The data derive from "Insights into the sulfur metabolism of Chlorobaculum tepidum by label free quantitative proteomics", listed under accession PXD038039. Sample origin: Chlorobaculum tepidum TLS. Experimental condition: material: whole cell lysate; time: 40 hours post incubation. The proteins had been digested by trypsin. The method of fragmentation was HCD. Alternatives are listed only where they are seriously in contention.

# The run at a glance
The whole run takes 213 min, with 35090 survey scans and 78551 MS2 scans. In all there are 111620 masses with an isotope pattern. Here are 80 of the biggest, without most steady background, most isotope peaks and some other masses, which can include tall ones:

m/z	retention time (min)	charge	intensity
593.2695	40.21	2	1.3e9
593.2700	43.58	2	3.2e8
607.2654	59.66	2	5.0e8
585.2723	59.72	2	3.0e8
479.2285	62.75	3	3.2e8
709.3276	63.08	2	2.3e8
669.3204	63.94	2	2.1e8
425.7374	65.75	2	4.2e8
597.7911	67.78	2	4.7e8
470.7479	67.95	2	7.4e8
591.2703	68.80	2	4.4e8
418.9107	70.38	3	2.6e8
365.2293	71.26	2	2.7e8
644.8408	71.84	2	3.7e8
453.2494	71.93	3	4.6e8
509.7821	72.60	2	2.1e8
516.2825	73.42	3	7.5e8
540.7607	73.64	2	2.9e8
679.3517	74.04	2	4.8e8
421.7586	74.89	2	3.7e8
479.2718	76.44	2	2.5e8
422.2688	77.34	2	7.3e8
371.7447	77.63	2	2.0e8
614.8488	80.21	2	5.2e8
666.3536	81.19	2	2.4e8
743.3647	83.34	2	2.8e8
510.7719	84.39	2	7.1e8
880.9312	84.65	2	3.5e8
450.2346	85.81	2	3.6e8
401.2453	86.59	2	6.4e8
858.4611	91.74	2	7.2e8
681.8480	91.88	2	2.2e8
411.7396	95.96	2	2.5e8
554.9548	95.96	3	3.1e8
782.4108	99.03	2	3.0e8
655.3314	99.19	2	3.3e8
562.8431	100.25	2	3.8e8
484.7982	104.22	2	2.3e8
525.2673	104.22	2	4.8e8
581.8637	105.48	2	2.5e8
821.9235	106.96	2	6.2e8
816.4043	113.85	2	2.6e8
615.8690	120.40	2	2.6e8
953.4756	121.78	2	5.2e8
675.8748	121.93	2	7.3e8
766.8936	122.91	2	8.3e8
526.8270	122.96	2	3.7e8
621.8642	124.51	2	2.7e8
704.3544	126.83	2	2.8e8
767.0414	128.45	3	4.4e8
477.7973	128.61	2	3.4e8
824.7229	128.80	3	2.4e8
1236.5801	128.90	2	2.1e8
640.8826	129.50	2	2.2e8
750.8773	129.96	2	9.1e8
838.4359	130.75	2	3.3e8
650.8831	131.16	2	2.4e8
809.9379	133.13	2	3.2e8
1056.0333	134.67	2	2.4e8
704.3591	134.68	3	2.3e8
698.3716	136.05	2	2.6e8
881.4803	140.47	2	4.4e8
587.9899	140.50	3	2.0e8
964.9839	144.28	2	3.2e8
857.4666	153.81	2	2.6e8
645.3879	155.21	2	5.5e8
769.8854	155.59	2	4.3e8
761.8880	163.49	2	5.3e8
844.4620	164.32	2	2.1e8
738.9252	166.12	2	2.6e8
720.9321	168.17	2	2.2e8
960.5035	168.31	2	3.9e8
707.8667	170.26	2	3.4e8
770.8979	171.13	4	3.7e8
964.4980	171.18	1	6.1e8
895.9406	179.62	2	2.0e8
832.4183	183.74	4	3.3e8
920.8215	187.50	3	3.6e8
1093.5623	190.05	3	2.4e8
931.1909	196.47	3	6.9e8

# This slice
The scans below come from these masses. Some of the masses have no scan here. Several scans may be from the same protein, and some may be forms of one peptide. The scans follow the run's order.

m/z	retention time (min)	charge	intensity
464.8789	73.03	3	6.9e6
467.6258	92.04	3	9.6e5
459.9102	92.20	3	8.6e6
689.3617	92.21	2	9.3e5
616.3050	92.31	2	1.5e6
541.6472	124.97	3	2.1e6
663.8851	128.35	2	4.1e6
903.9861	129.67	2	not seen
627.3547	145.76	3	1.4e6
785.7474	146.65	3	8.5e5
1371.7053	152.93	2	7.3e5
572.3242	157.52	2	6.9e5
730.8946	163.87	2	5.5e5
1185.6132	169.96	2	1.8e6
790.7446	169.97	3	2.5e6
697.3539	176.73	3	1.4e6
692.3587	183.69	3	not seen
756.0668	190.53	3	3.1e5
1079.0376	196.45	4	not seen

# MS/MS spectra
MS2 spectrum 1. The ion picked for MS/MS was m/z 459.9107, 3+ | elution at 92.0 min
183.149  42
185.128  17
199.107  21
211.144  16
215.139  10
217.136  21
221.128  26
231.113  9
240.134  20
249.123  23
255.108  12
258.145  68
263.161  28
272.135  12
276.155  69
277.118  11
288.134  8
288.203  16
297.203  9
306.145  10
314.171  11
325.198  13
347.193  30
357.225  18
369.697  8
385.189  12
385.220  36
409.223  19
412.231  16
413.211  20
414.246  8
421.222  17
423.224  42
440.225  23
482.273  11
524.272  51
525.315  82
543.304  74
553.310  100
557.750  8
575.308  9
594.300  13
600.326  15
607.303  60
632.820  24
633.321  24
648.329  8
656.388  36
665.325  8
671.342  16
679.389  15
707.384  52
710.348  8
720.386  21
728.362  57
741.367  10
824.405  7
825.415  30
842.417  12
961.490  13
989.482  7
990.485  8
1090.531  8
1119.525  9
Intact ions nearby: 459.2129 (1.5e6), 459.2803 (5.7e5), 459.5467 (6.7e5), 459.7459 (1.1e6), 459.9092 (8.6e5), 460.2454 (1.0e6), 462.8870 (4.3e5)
Fragment annotation:
276.155  y2 +EK
423.224  y3 +F
524.272  y4 +T
671.342  y5 +F
728.362  y6 +G
825.415  y7 +P
413.211  y7^2
575.308  y10^2 +RPA
632.820  y11^2 +D
385.220  b3 +IDR
482.273  b4 +P
553.310  b5 +A
707.384  b7 +PG
258.145  y2-H2O
710.348  y6-H2O
607.303  b11-H2O^2
357.225  a3
525.315  a5
679.389  a7
221.128  int FT-CO
231.113  int FT-H2O
249.123  int FT
272.135  int DR
277.118  int FE
288.134  int GFT-H2O
306.145  int GFT
325.198  int RPA
440.225  int DRPA
633.321  y11^2 isotope
Peptide call: IDRPAPGFTFEK
Estimated confidence: 99%
Not ruled out: nothing close
Source protein: MoaA/nifB/pqqE family protein (CT1440, Q8KCI1)

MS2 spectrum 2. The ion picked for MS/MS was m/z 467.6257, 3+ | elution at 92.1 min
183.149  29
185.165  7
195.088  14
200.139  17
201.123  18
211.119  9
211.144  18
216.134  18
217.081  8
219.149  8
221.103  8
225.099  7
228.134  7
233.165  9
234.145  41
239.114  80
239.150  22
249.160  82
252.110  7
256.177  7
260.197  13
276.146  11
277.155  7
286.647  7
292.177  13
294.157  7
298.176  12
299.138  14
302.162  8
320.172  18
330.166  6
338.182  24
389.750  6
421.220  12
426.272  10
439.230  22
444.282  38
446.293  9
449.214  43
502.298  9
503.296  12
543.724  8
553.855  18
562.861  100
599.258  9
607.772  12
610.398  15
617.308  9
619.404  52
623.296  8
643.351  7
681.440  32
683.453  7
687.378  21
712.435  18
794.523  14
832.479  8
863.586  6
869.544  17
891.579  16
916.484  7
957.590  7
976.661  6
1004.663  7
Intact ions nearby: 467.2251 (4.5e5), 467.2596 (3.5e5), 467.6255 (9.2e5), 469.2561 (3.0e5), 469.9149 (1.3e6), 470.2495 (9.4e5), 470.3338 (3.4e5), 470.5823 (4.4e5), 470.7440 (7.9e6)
Fragment annotation:
234.145  y2 +SK
444.282  y4 +PL
869.544  y8
562.861  y10^2 +VR
619.404  y11^2 +I
277.155  b2 +YI
957.590  b8
216.134  y2-H2O
426.272  y4-H2O
553.855  y10-H2O^2
610.398  y11-H2O^2
249.160  a2
298.176  int PLS
Peptide call: YIVRPLSKPLSK
Estimated confidence: 90%
Not ruled out: nothing close
Source protein: Putative arsenical pump-driving ATPase (CT1945, Q46366)

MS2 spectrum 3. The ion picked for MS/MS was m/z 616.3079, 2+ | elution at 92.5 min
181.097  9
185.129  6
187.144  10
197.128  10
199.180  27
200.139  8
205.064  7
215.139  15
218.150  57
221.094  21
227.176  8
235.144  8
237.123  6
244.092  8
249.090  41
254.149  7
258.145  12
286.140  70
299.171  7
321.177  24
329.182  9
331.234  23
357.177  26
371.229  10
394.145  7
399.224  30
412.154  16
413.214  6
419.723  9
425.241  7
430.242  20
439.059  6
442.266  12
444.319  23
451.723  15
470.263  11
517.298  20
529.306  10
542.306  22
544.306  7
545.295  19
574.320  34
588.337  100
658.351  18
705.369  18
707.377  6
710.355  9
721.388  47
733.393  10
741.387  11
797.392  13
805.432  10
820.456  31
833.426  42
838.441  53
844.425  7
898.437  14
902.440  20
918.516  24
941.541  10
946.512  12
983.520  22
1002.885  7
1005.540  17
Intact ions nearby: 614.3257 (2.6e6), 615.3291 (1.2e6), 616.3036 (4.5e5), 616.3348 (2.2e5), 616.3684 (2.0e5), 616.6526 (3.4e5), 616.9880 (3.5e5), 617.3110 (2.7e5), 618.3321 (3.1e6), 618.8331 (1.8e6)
Fragment annotation:
321.177  y3 +SSK
517.298  y5 +PV
574.320  y6 +G
721.388  y7 +F
820.456  y8 +V
983.520  y9 +Y
249.090  b2 +M[Oxidation]T
412.154  b3 +Y
394.145  b3-H2O
221.094  a2
254.149  int GPV
Peptide call: M[Oxidation]TYVFGPVSSK
Estimated confidence: 99%
Not ruled out: nothing close
Source protein: MoaA/nifB/pqqE family protein (CT1440, Q8KCI1)

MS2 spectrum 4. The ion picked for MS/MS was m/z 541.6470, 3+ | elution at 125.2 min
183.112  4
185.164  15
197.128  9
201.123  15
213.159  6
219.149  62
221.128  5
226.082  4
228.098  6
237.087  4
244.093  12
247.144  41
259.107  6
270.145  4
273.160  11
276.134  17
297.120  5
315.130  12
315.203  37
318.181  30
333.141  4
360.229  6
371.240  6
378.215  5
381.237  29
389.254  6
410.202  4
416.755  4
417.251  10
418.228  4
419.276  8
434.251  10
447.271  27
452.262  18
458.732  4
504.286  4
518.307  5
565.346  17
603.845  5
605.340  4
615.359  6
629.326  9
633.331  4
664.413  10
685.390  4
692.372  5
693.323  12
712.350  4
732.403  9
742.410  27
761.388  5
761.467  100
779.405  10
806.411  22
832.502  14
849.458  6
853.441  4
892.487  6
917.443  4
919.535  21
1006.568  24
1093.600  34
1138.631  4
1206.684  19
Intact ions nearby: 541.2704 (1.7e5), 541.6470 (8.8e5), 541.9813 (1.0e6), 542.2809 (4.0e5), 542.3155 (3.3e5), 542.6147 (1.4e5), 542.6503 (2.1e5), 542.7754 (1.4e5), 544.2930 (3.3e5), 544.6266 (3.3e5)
Fragment annotation:
315.203  y3 +PAK
452.262  y4 +H
565.346  y5 +L
664.413  y6 +V
761.467  y7 +P
381.237  y7^2
832.502  y8 +A
416.755  y8^2
919.535  y9 +S
1006.568  y10 +S
1093.600  y11 +S
1206.684  y12 +L
603.845  y12^2
318.181  b3 +AVF
417.251  b4 +V
201.123  y2-NH3
434.251  y4-H2O
389.254  a4
185.164  int VL-CO
197.128  int PV
213.159  int VL
219.149  int VF-CO
247.144  int VF
333.141  int SSSA
360.229  int FVL
447.271  int PVLH
615.359  int PVLHPA
Peptide call: AVFVLSSSAPVLHPAK
Estimated confidence: 99%
Not ruled out: nothing close
Source protein: MoaA/nifB/pqqE family protein (CT1440, Q8KCI1)

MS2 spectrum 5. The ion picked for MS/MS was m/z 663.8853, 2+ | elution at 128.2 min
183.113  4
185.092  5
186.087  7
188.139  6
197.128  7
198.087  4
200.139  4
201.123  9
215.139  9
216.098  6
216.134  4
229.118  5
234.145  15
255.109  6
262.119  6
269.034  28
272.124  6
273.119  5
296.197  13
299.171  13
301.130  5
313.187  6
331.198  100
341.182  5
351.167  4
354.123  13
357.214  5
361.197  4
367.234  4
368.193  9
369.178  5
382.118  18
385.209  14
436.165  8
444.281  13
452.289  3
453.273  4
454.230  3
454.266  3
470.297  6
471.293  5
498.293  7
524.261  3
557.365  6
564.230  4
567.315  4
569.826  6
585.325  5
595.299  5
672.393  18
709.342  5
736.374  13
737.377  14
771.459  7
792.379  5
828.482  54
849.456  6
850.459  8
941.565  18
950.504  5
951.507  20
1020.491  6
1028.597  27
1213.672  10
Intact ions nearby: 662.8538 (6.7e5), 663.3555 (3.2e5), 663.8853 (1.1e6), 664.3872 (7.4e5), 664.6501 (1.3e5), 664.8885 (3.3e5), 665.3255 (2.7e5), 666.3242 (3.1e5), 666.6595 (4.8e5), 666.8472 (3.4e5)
Fragment annotation:
234.145  y2 +SK
331.198  y3 +P
444.281  y4 +L
557.365  y5 +L
672.393  y6 +D
771.459  y7 +V
828.482  y8 +G
941.565  y9 +L
1028.597  y10 +S
1213.672  y12 +GQ
299.171  b3 +LGQ
216.134  y2-H2O
313.187  y3-H2O
569.826  y11-H2O^2
368.193  b4-H2O
369.178  b4-NH3
183.113  int SL-H2O
185.092  int PS
186.087  int GQ
198.087  int QS-H2O
201.123  int SL
216.098  int QS
229.118  int DL
255.109  int GQS-H2O
272.124  int GVD
273.119  int GQS
357.214  int SLGV
385.209  int LGVD
Peptide call: LGQSLGVDLLPSK
Estimated confidence: 99%
Not ruled out: nothing close
Source protein: MoaA/nifB/pqqE family protein (CT1440, Q8KCI1)
Another precursor seems to contribute: GGFITIGFQGTAR [z=2] - b3 262.119, y7 736.374, y8 849.456, y9 950.504

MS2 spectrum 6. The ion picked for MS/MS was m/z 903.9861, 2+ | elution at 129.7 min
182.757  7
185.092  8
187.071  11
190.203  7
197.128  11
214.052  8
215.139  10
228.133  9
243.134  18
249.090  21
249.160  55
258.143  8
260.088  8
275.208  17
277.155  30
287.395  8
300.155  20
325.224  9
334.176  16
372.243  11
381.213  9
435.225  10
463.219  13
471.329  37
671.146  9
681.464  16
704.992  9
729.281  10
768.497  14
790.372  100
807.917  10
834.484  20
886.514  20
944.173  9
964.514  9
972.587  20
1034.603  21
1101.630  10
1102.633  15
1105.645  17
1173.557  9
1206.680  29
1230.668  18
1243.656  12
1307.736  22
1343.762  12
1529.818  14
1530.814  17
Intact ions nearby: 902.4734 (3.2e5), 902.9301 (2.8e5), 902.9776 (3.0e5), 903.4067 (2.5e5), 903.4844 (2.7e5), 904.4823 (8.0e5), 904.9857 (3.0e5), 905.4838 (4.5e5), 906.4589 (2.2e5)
Fragment annotation:
275.208  y2 +KK
471.329  y4 +PV
681.464  y6 +PL
768.497  y7 +S
972.587  y9 +GF
1101.630  y10 +E
1230.668  y11 +E
1343.762  y12 +I
1529.818  y14 +GE
277.155  b2 +YL
334.176  b3 +G
463.219  b4 +E
249.160  a2
435.225  a4
300.155  int LGE
325.224  int PVK
1102.633  y10 isotope
1530.814  y14 isotope
Peptide call: YLGEIEEGFSPLPVKK with an M+1 precursor
Estimated confidence: 99%
Not ruled out: nothing close
Source protein: Putative arsenical pump-driving ATPase (CT1945, Q46366)

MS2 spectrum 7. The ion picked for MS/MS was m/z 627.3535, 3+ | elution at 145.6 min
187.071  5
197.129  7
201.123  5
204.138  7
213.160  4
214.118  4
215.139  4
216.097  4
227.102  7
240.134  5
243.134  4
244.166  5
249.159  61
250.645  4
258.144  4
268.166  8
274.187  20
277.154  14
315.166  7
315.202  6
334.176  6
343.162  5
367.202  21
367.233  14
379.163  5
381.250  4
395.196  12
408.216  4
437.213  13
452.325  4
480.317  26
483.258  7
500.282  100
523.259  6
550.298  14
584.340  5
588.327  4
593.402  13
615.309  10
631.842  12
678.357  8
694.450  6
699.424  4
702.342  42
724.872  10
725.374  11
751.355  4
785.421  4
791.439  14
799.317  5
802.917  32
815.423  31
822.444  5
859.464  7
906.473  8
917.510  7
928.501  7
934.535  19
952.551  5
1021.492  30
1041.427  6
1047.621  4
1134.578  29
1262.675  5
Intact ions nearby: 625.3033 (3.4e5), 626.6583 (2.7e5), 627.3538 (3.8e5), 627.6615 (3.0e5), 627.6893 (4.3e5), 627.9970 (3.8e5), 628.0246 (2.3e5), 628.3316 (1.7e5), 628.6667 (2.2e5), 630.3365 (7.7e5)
Fragment annotation:
274.187  y2 +VR
500.282  y4 +PE
250.645  y4^2
615.309  y5 +D
702.342  y6 +S
815.423  y7 +L
408.216  y7^2
928.501  y8 +L
381.250  b4
480.317  b5 +V
593.402  b6 +I
694.450  b7 +T
952.551  b10 +NGS
483.258  y4-NH3
343.162  y6-NH3^2
934.535  b10-H2O
1047.621  b11-H2O
452.325  a5
240.134  int GSL-H2O
258.144  int GSL
268.166  int PVA
367.233  int PVAV
Peptide call: IPVAVITNGSLLSDPEVR
Estimated confidence: 99%
Not ruled out: nothing close
Source protein: MoaA/nifB/pqqE family protein (CT1440, Q8KCI1)

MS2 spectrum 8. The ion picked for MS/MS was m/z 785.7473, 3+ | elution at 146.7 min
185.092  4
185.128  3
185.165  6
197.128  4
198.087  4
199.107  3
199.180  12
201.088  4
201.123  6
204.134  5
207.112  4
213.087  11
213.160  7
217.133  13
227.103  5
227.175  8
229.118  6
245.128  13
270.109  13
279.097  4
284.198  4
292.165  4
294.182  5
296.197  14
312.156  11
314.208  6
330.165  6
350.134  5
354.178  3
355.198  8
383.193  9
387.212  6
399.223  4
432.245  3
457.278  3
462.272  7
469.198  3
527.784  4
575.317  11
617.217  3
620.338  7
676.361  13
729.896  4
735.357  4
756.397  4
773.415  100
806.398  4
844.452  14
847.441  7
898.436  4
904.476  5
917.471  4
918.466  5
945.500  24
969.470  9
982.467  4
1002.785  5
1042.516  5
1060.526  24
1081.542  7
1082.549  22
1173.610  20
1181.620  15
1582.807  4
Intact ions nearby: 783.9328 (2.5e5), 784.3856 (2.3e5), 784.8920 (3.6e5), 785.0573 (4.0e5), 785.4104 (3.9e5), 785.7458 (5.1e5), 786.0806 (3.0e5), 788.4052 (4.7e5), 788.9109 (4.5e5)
Fragment annotation:
575.317  y5
676.361  y6 +T
773.415  y7 +P
387.212  y7^2
844.452  y8 +A
945.500  y9 +T
1060.526  y10 +D
1173.610  y11 +L
292.165  b2 +YK
620.338  b6
898.436  b8 +YD
969.470  b9 +A
1082.549  b10 +L
1181.620  b11 +V
756.397  y7-NH3
1042.516  y10-H2O
245.128  b5-H2O^2
1081.542  b21-H2O^2
185.128  int AL
185.165  int LV-CO
199.107  int PT
201.123  int LD-CO
213.160  int LV
229.118  int LD
279.097  int YD
284.198  int ALV
312.156  int LDT-H2O
330.165  int LDT
350.134  int YDA
399.223  int DALV
Peptide call: YKSAGLYDALVLDTAPTGETLR with an M+1 precursor
Estimated confidence: 99%
Not ruled out: nothing close
Source protein: Putative arsenical pump-driving ATPase (CT1945, Q46366)

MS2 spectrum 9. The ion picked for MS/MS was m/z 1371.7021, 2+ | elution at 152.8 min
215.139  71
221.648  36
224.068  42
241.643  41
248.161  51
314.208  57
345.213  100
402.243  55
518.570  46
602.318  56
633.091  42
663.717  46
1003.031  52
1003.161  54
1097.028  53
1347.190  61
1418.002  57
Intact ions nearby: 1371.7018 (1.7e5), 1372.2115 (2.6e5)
Fragment annotation:
248.161  y2 +TK
345.213  y3 +P
602.318  y6 +GAE
215.139  b2 +TL
314.208  b3 +V
Peptide call: TLVLSTDPAHSLSDSFNIQLGAEPTK with an M+1 precursor
Estimated confidence: 60%
Not ruled out: other (prob. 40%)
Source protein: Putative arsenical pump-driving ATPase (CT1945, Q46366), if the peptide is right

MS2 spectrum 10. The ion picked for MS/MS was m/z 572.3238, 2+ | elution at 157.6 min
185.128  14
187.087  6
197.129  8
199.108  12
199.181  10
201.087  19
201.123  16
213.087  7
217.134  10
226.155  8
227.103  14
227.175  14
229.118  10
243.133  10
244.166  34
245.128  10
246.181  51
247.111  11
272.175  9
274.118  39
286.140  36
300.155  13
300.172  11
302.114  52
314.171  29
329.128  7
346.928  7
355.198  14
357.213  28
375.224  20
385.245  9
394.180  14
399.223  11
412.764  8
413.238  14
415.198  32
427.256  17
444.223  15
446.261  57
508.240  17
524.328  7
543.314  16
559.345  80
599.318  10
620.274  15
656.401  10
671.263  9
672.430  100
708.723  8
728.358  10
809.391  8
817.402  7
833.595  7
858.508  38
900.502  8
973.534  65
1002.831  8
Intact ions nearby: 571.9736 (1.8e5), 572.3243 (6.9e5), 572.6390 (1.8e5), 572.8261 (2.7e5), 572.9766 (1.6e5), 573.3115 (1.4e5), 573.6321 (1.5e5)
Fragment annotation:
246.181  y2 +VK
375.224  y3 +E
446.261  y4 +A
559.345  y5 +I
672.430  y6 +L
858.508  y7 +W
973.534  y8 +D
286.140  b3 +GLD
357.213  y3-H2O
185.128  int IA
199.181  int LI-CO
201.087  int AE
201.123  int LD-CO
227.175  int LI
229.118  int LD
272.175  int WL-CO
274.118  int DW-CO
300.155  int AEV
300.172  int WL
302.114  int DW
314.171  int IAE
413.238  int IAEV
415.198  int LDW
427.256  int LIAE
Peptide call: GLDWLIAEVK
Estimated confidence: 99%
Not ruled out: nothing close
Source protein: MoaA/nifB/pqqE family protein (CT1440, Q8KCI1)
Another precursor seems to contribute: M[Oxidation]VFPEPVIEIAVEPK [z=3] - y2 244.166, b2 247.111, b3 394.180, y5 543.314, b5 620.274, y6 656.401

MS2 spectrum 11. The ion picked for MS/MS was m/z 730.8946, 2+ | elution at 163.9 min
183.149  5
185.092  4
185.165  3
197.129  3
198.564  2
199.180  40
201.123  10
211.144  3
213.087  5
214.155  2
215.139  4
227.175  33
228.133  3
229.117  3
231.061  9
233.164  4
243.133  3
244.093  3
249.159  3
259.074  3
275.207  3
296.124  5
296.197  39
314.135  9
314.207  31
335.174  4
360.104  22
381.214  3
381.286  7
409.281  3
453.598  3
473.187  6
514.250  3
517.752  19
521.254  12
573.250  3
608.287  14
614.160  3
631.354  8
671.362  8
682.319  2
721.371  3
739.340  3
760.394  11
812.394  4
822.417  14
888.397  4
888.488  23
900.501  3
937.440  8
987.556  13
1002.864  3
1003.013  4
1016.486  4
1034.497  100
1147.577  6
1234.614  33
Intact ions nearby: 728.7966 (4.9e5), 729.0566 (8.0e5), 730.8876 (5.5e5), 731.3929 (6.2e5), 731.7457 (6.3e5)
Fragment annotation:
335.174  y3 +GMK
521.254  y4 +W
608.287  y5 +S
721.371  y6 +L
822.417  y7 +T
937.440  y8 +D
1034.497  y9 +P
517.752  y9^2
1147.577  y10 +L
1234.614  y11 +S
227.175  b2 +LL
314.207  b3 +S
1016.486  y9-H2O
296.197  b3-H2O
409.281  b4-H2O
199.180  a2
183.149  int LP-CO
185.092  int PD-CO
197.129  int TL-H2O
201.123  int LS
211.144  int LP
213.087  int PD
215.139  int TL
296.124  int PDT-H2O
314.135  int PDT
514.250  int PDTLS
Peptide call: LLSLPDTLSWGMK
Estimated confidence: 99%
Not ruled out: nothing close
Source protein: Putative arsenical pump-driving ATPase (CT1945, Q46366)

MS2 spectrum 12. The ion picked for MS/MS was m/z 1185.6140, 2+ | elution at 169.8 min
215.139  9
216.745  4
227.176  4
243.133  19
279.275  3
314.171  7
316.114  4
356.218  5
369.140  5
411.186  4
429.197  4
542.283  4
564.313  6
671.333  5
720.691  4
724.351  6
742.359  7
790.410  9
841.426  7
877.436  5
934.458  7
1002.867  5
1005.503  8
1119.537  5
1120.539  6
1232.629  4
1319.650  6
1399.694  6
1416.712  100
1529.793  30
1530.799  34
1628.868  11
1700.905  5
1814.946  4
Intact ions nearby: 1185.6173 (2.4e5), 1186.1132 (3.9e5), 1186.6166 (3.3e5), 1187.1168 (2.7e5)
Fragment annotation:
564.313  y4
790.410  y6 +PE
877.436  y7 +S
934.458  y8 +G
1005.503  y9 +A
1119.537  y10 +N
1232.629  y11 +L
1319.650  y12 +S
1416.712  y13 +P
1529.793  y14 +L
1628.868  y15 +V
1814.946  y17 +DA
243.133  b2 +EL
356.218  b3 +L
671.333  b6 +EAD
742.359  b7 +A
841.426  b8 +V
1399.694  y13-NH3
724.351  b7-H2O
215.139  a2
227.176  int LL
314.171  int LEA
316.114  int EAD
429.197  int LEAD
1120.539  y10 isotope
1530.799  y14 isotope
Peptide call: ELLEADAVLPSLNAGSPELFER
Estimated confidence: 99%
Not ruled out: nothing close
Source protein: MoaA/nifB/pqqE family protein (CT1440, Q8KCI1)

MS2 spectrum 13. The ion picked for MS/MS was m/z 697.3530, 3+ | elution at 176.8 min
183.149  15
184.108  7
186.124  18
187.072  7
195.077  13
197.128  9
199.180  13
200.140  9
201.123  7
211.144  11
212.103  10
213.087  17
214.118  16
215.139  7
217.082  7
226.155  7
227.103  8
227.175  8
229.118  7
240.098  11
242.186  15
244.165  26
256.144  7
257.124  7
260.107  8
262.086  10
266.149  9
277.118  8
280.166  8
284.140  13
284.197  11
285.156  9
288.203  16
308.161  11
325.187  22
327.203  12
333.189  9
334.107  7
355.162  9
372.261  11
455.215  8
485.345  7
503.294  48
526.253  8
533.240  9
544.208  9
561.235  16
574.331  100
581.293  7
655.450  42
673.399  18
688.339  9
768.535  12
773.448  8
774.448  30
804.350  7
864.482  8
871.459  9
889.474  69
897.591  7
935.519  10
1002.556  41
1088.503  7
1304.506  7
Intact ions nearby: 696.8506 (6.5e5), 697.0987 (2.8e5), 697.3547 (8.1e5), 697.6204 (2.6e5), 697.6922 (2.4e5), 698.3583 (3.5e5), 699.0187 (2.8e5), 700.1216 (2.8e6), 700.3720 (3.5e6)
Fragment annotation:
333.189  y3 +ASR
503.294  y5 +GI
574.331  y6 +A
673.399  y7 +V
774.448  y8 +T
889.474  y9 +D
1002.556  y10 +L
187.072  b2 +GE
334.107  b3 +M[Oxidation]
561.235  b5 +NL
804.350  b8 +GSV
1088.503  b11 +GNL
871.459  y9-H2O
544.208  b5-NH3
533.240  a5
199.180  int LL-CO
201.123  int TV
217.082  int DT
227.175  int LL
229.118  int LD
262.086  int M[Oxidation]N
285.156  int NLG
Peptide call: GEM[Oxidation]NLGSVGNLLDTVAGIASR
Estimated confidence: 99%
Not ruled out: nothing close
Source protein: MoaA/nifB/pqqE family protein (CT1440, Q8KCI1)

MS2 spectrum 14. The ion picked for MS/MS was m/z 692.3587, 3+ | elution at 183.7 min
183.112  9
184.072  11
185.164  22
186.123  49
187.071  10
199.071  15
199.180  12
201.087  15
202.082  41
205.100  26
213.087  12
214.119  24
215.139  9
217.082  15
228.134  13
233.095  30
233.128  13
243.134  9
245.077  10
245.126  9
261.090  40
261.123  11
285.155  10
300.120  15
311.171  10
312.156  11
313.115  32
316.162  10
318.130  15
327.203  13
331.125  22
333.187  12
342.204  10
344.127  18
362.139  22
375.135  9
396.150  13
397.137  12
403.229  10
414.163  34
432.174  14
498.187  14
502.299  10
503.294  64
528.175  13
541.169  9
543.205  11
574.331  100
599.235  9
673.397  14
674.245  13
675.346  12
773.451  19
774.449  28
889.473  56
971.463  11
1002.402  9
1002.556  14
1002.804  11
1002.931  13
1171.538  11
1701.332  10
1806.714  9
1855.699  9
Fragment annotation:
333.187  y3 +ASR
503.294  y5 +GI
574.331  y6 +A
673.397  y7 +V
774.449  y8 +T
889.473  y9 +D
1002.556  y10 +L
187.071  b2 +GE
245.126  y2-NH3
316.162  y3-NH3
228.134  int VAG
285.155  int NLG
342.204  int LLD
375.135  int EMN
Peptide call: GEMNLGSVGNLLDTVAGIASR with an M+1 precursor
Estimated confidence: 90%
Not ruled out: nothing close
Source protein: MoaA/nifB/pqqE family protein (CT1440, Q8KCI1)

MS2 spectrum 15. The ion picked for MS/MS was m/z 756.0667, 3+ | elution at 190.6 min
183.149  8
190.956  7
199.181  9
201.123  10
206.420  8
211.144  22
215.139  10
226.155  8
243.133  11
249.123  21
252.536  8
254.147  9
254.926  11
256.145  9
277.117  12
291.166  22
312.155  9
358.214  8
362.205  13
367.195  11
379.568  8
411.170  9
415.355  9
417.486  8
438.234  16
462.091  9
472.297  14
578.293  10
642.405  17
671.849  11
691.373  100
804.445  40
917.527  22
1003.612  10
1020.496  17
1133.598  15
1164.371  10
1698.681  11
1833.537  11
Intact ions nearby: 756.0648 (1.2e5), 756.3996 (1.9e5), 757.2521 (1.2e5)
Fragment annotation:
291.166  y3 +SGK
362.205  y4 +A
691.373  y7 +ETV
804.445  y8 +L
917.527  y9 +I
277.117  b2 +EF
1020.496  b8
1133.598  b9 +L
249.123  a2
201.123  int LS
215.139  int EI-CO
226.155  int PK
243.133  int EI
Peptide call: EFFPKEEILSEILETVASGK
Estimated confidence: 90%
Not ruled out: nothing close
Source protein: MoaA/nifB/pqqE family protein (CT1440, Q8KCI1)

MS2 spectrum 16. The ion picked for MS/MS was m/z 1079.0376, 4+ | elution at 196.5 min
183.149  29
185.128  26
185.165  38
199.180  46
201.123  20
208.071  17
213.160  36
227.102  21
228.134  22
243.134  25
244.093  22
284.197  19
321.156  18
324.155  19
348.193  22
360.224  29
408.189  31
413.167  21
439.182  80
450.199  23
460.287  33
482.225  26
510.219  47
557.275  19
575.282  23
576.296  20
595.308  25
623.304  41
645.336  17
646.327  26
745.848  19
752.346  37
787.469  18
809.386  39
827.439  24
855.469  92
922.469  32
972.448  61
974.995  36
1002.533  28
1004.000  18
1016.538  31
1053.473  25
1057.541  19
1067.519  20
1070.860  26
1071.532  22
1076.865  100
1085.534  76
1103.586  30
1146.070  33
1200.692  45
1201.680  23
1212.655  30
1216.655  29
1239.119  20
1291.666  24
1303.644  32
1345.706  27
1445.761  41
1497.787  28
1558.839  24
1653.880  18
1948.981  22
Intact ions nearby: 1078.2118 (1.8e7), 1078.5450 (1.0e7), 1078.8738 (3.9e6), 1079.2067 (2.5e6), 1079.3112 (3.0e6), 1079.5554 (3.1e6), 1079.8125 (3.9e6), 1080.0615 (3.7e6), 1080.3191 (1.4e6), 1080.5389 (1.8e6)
Fragment annotation:
360.224  y3 +NVK
576.296  y5 +TD
1200.692  y10
1948.981  y16
974.995  y16^2
1146.070  y19^2 +DQV
1239.119  y21^2 +SV
1303.644  y22^2 +E
1076.865  y28^3
575.282  b5
646.327  b6 +A
809.386  b7 +Y
972.448  b8 +Y
1085.534  b9 +I
557.275  b5-H2O
1067.519  b9-H2O
1057.541  a9
324.155  int PPE
348.193  int IAY
413.167  int PEDA
439.182  int PPED
510.219  int PPEDA
623.304  int PPEDAI
Peptide call: MSDKIAYYIPPEDAIESVDQVFDELEDIREILTDNVK
Estimated confidence: 90%
Not ruled out: nothing close
Source protein: Putative arsenical pump-driving ATPase (CT1945, Q46366)

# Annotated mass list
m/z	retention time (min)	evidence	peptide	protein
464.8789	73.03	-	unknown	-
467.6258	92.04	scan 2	YIVRPLSKPLSK	CT1945
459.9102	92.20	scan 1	IDRPAPGFTFEK	MoaA/nifB/pqqE family protein (Q8KCI1)
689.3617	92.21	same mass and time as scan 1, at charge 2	IDRPAPGFTFEK	MoaA/nifB/pqqE family protein (Q8KCI1)
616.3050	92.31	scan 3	M[Oxidation]TYVFGPVSSK	MoaA/nifB/pqqE family protein (Q8KCI1)
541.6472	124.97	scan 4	AVFVLSSSAPVLHPAK	MoaA/nifB/pqqE family protein (Q8KCI1)
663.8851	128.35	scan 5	LGQSLGVDLLPSK	MoaA/nifB/pqqE family protein (Q8KCI1)
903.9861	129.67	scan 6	YLGEIEEGFSPLPVKK with an M+1 precursor	CT1945
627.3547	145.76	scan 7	IPVAVITNGSLLSDPEVR	MoaA/nifB/pqqE family protein (Q8KCI1)
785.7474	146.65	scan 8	YKSAGLYDALVLDTAPTGETLR with an M+1 precursor	CT1945
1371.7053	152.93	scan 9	TLVLSTDPAHSLSDSFNIQLGAEPTK with an M+1 precursor (uncertain)	CT1945, if the peptide is right
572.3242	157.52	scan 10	GLDWLIAEVK	MoaA/nifB/pqqE family protein (Q8KCI1)
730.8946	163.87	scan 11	LLSLPDTLSWGMK	CT1945
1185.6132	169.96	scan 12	ELLEADAVLPSLNAGSPELFER	MoaA/nifB/pqqE family protein (Q8KCI1)
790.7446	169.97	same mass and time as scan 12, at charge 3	ELLEADAVLPSLNAGSPELFER	MoaA/nifB/pqqE family protein (Q8KCI1)
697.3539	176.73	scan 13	GEM[Oxidation]NLGSVGNLLDTVAGIASR	MoaA/nifB/pqqE family protein (Q8KCI1)
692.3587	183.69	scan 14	GEMNLGSVGNLLDTVAGIASR with an M+1 precursor	MoaA/nifB/pqqE family protein (Q8KCI1)
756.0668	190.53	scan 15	EFFPKEEILSEILETVASGK	MoaA/nifB/pqqE family protein (Q8KCI1)
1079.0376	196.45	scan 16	MSDKIAYYIPPEDAIESVDQVFDELEDIREILTDNVK	CT1945

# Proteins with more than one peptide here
- Scans 1, 3, 4, 5, 7, 10, 12, 13, 14 and 15: 9 peptides of MoaA/nifB/pqqE family protein (CT1440, Q8KCI1). These scans cover residues 1-11, 13-25, 48-67, 85-94, 99-116, 118-151 and 224-260 of its 312 residues.
- Scans 2, 6, 8, 11 and 16: 5 peptides of Putative arsenical pump-driving ATPase (CT1945, Q46366). These scans cover residues 119-153, 161-209 and 268-283 of its 405 residues. Scan 9 may belong here too.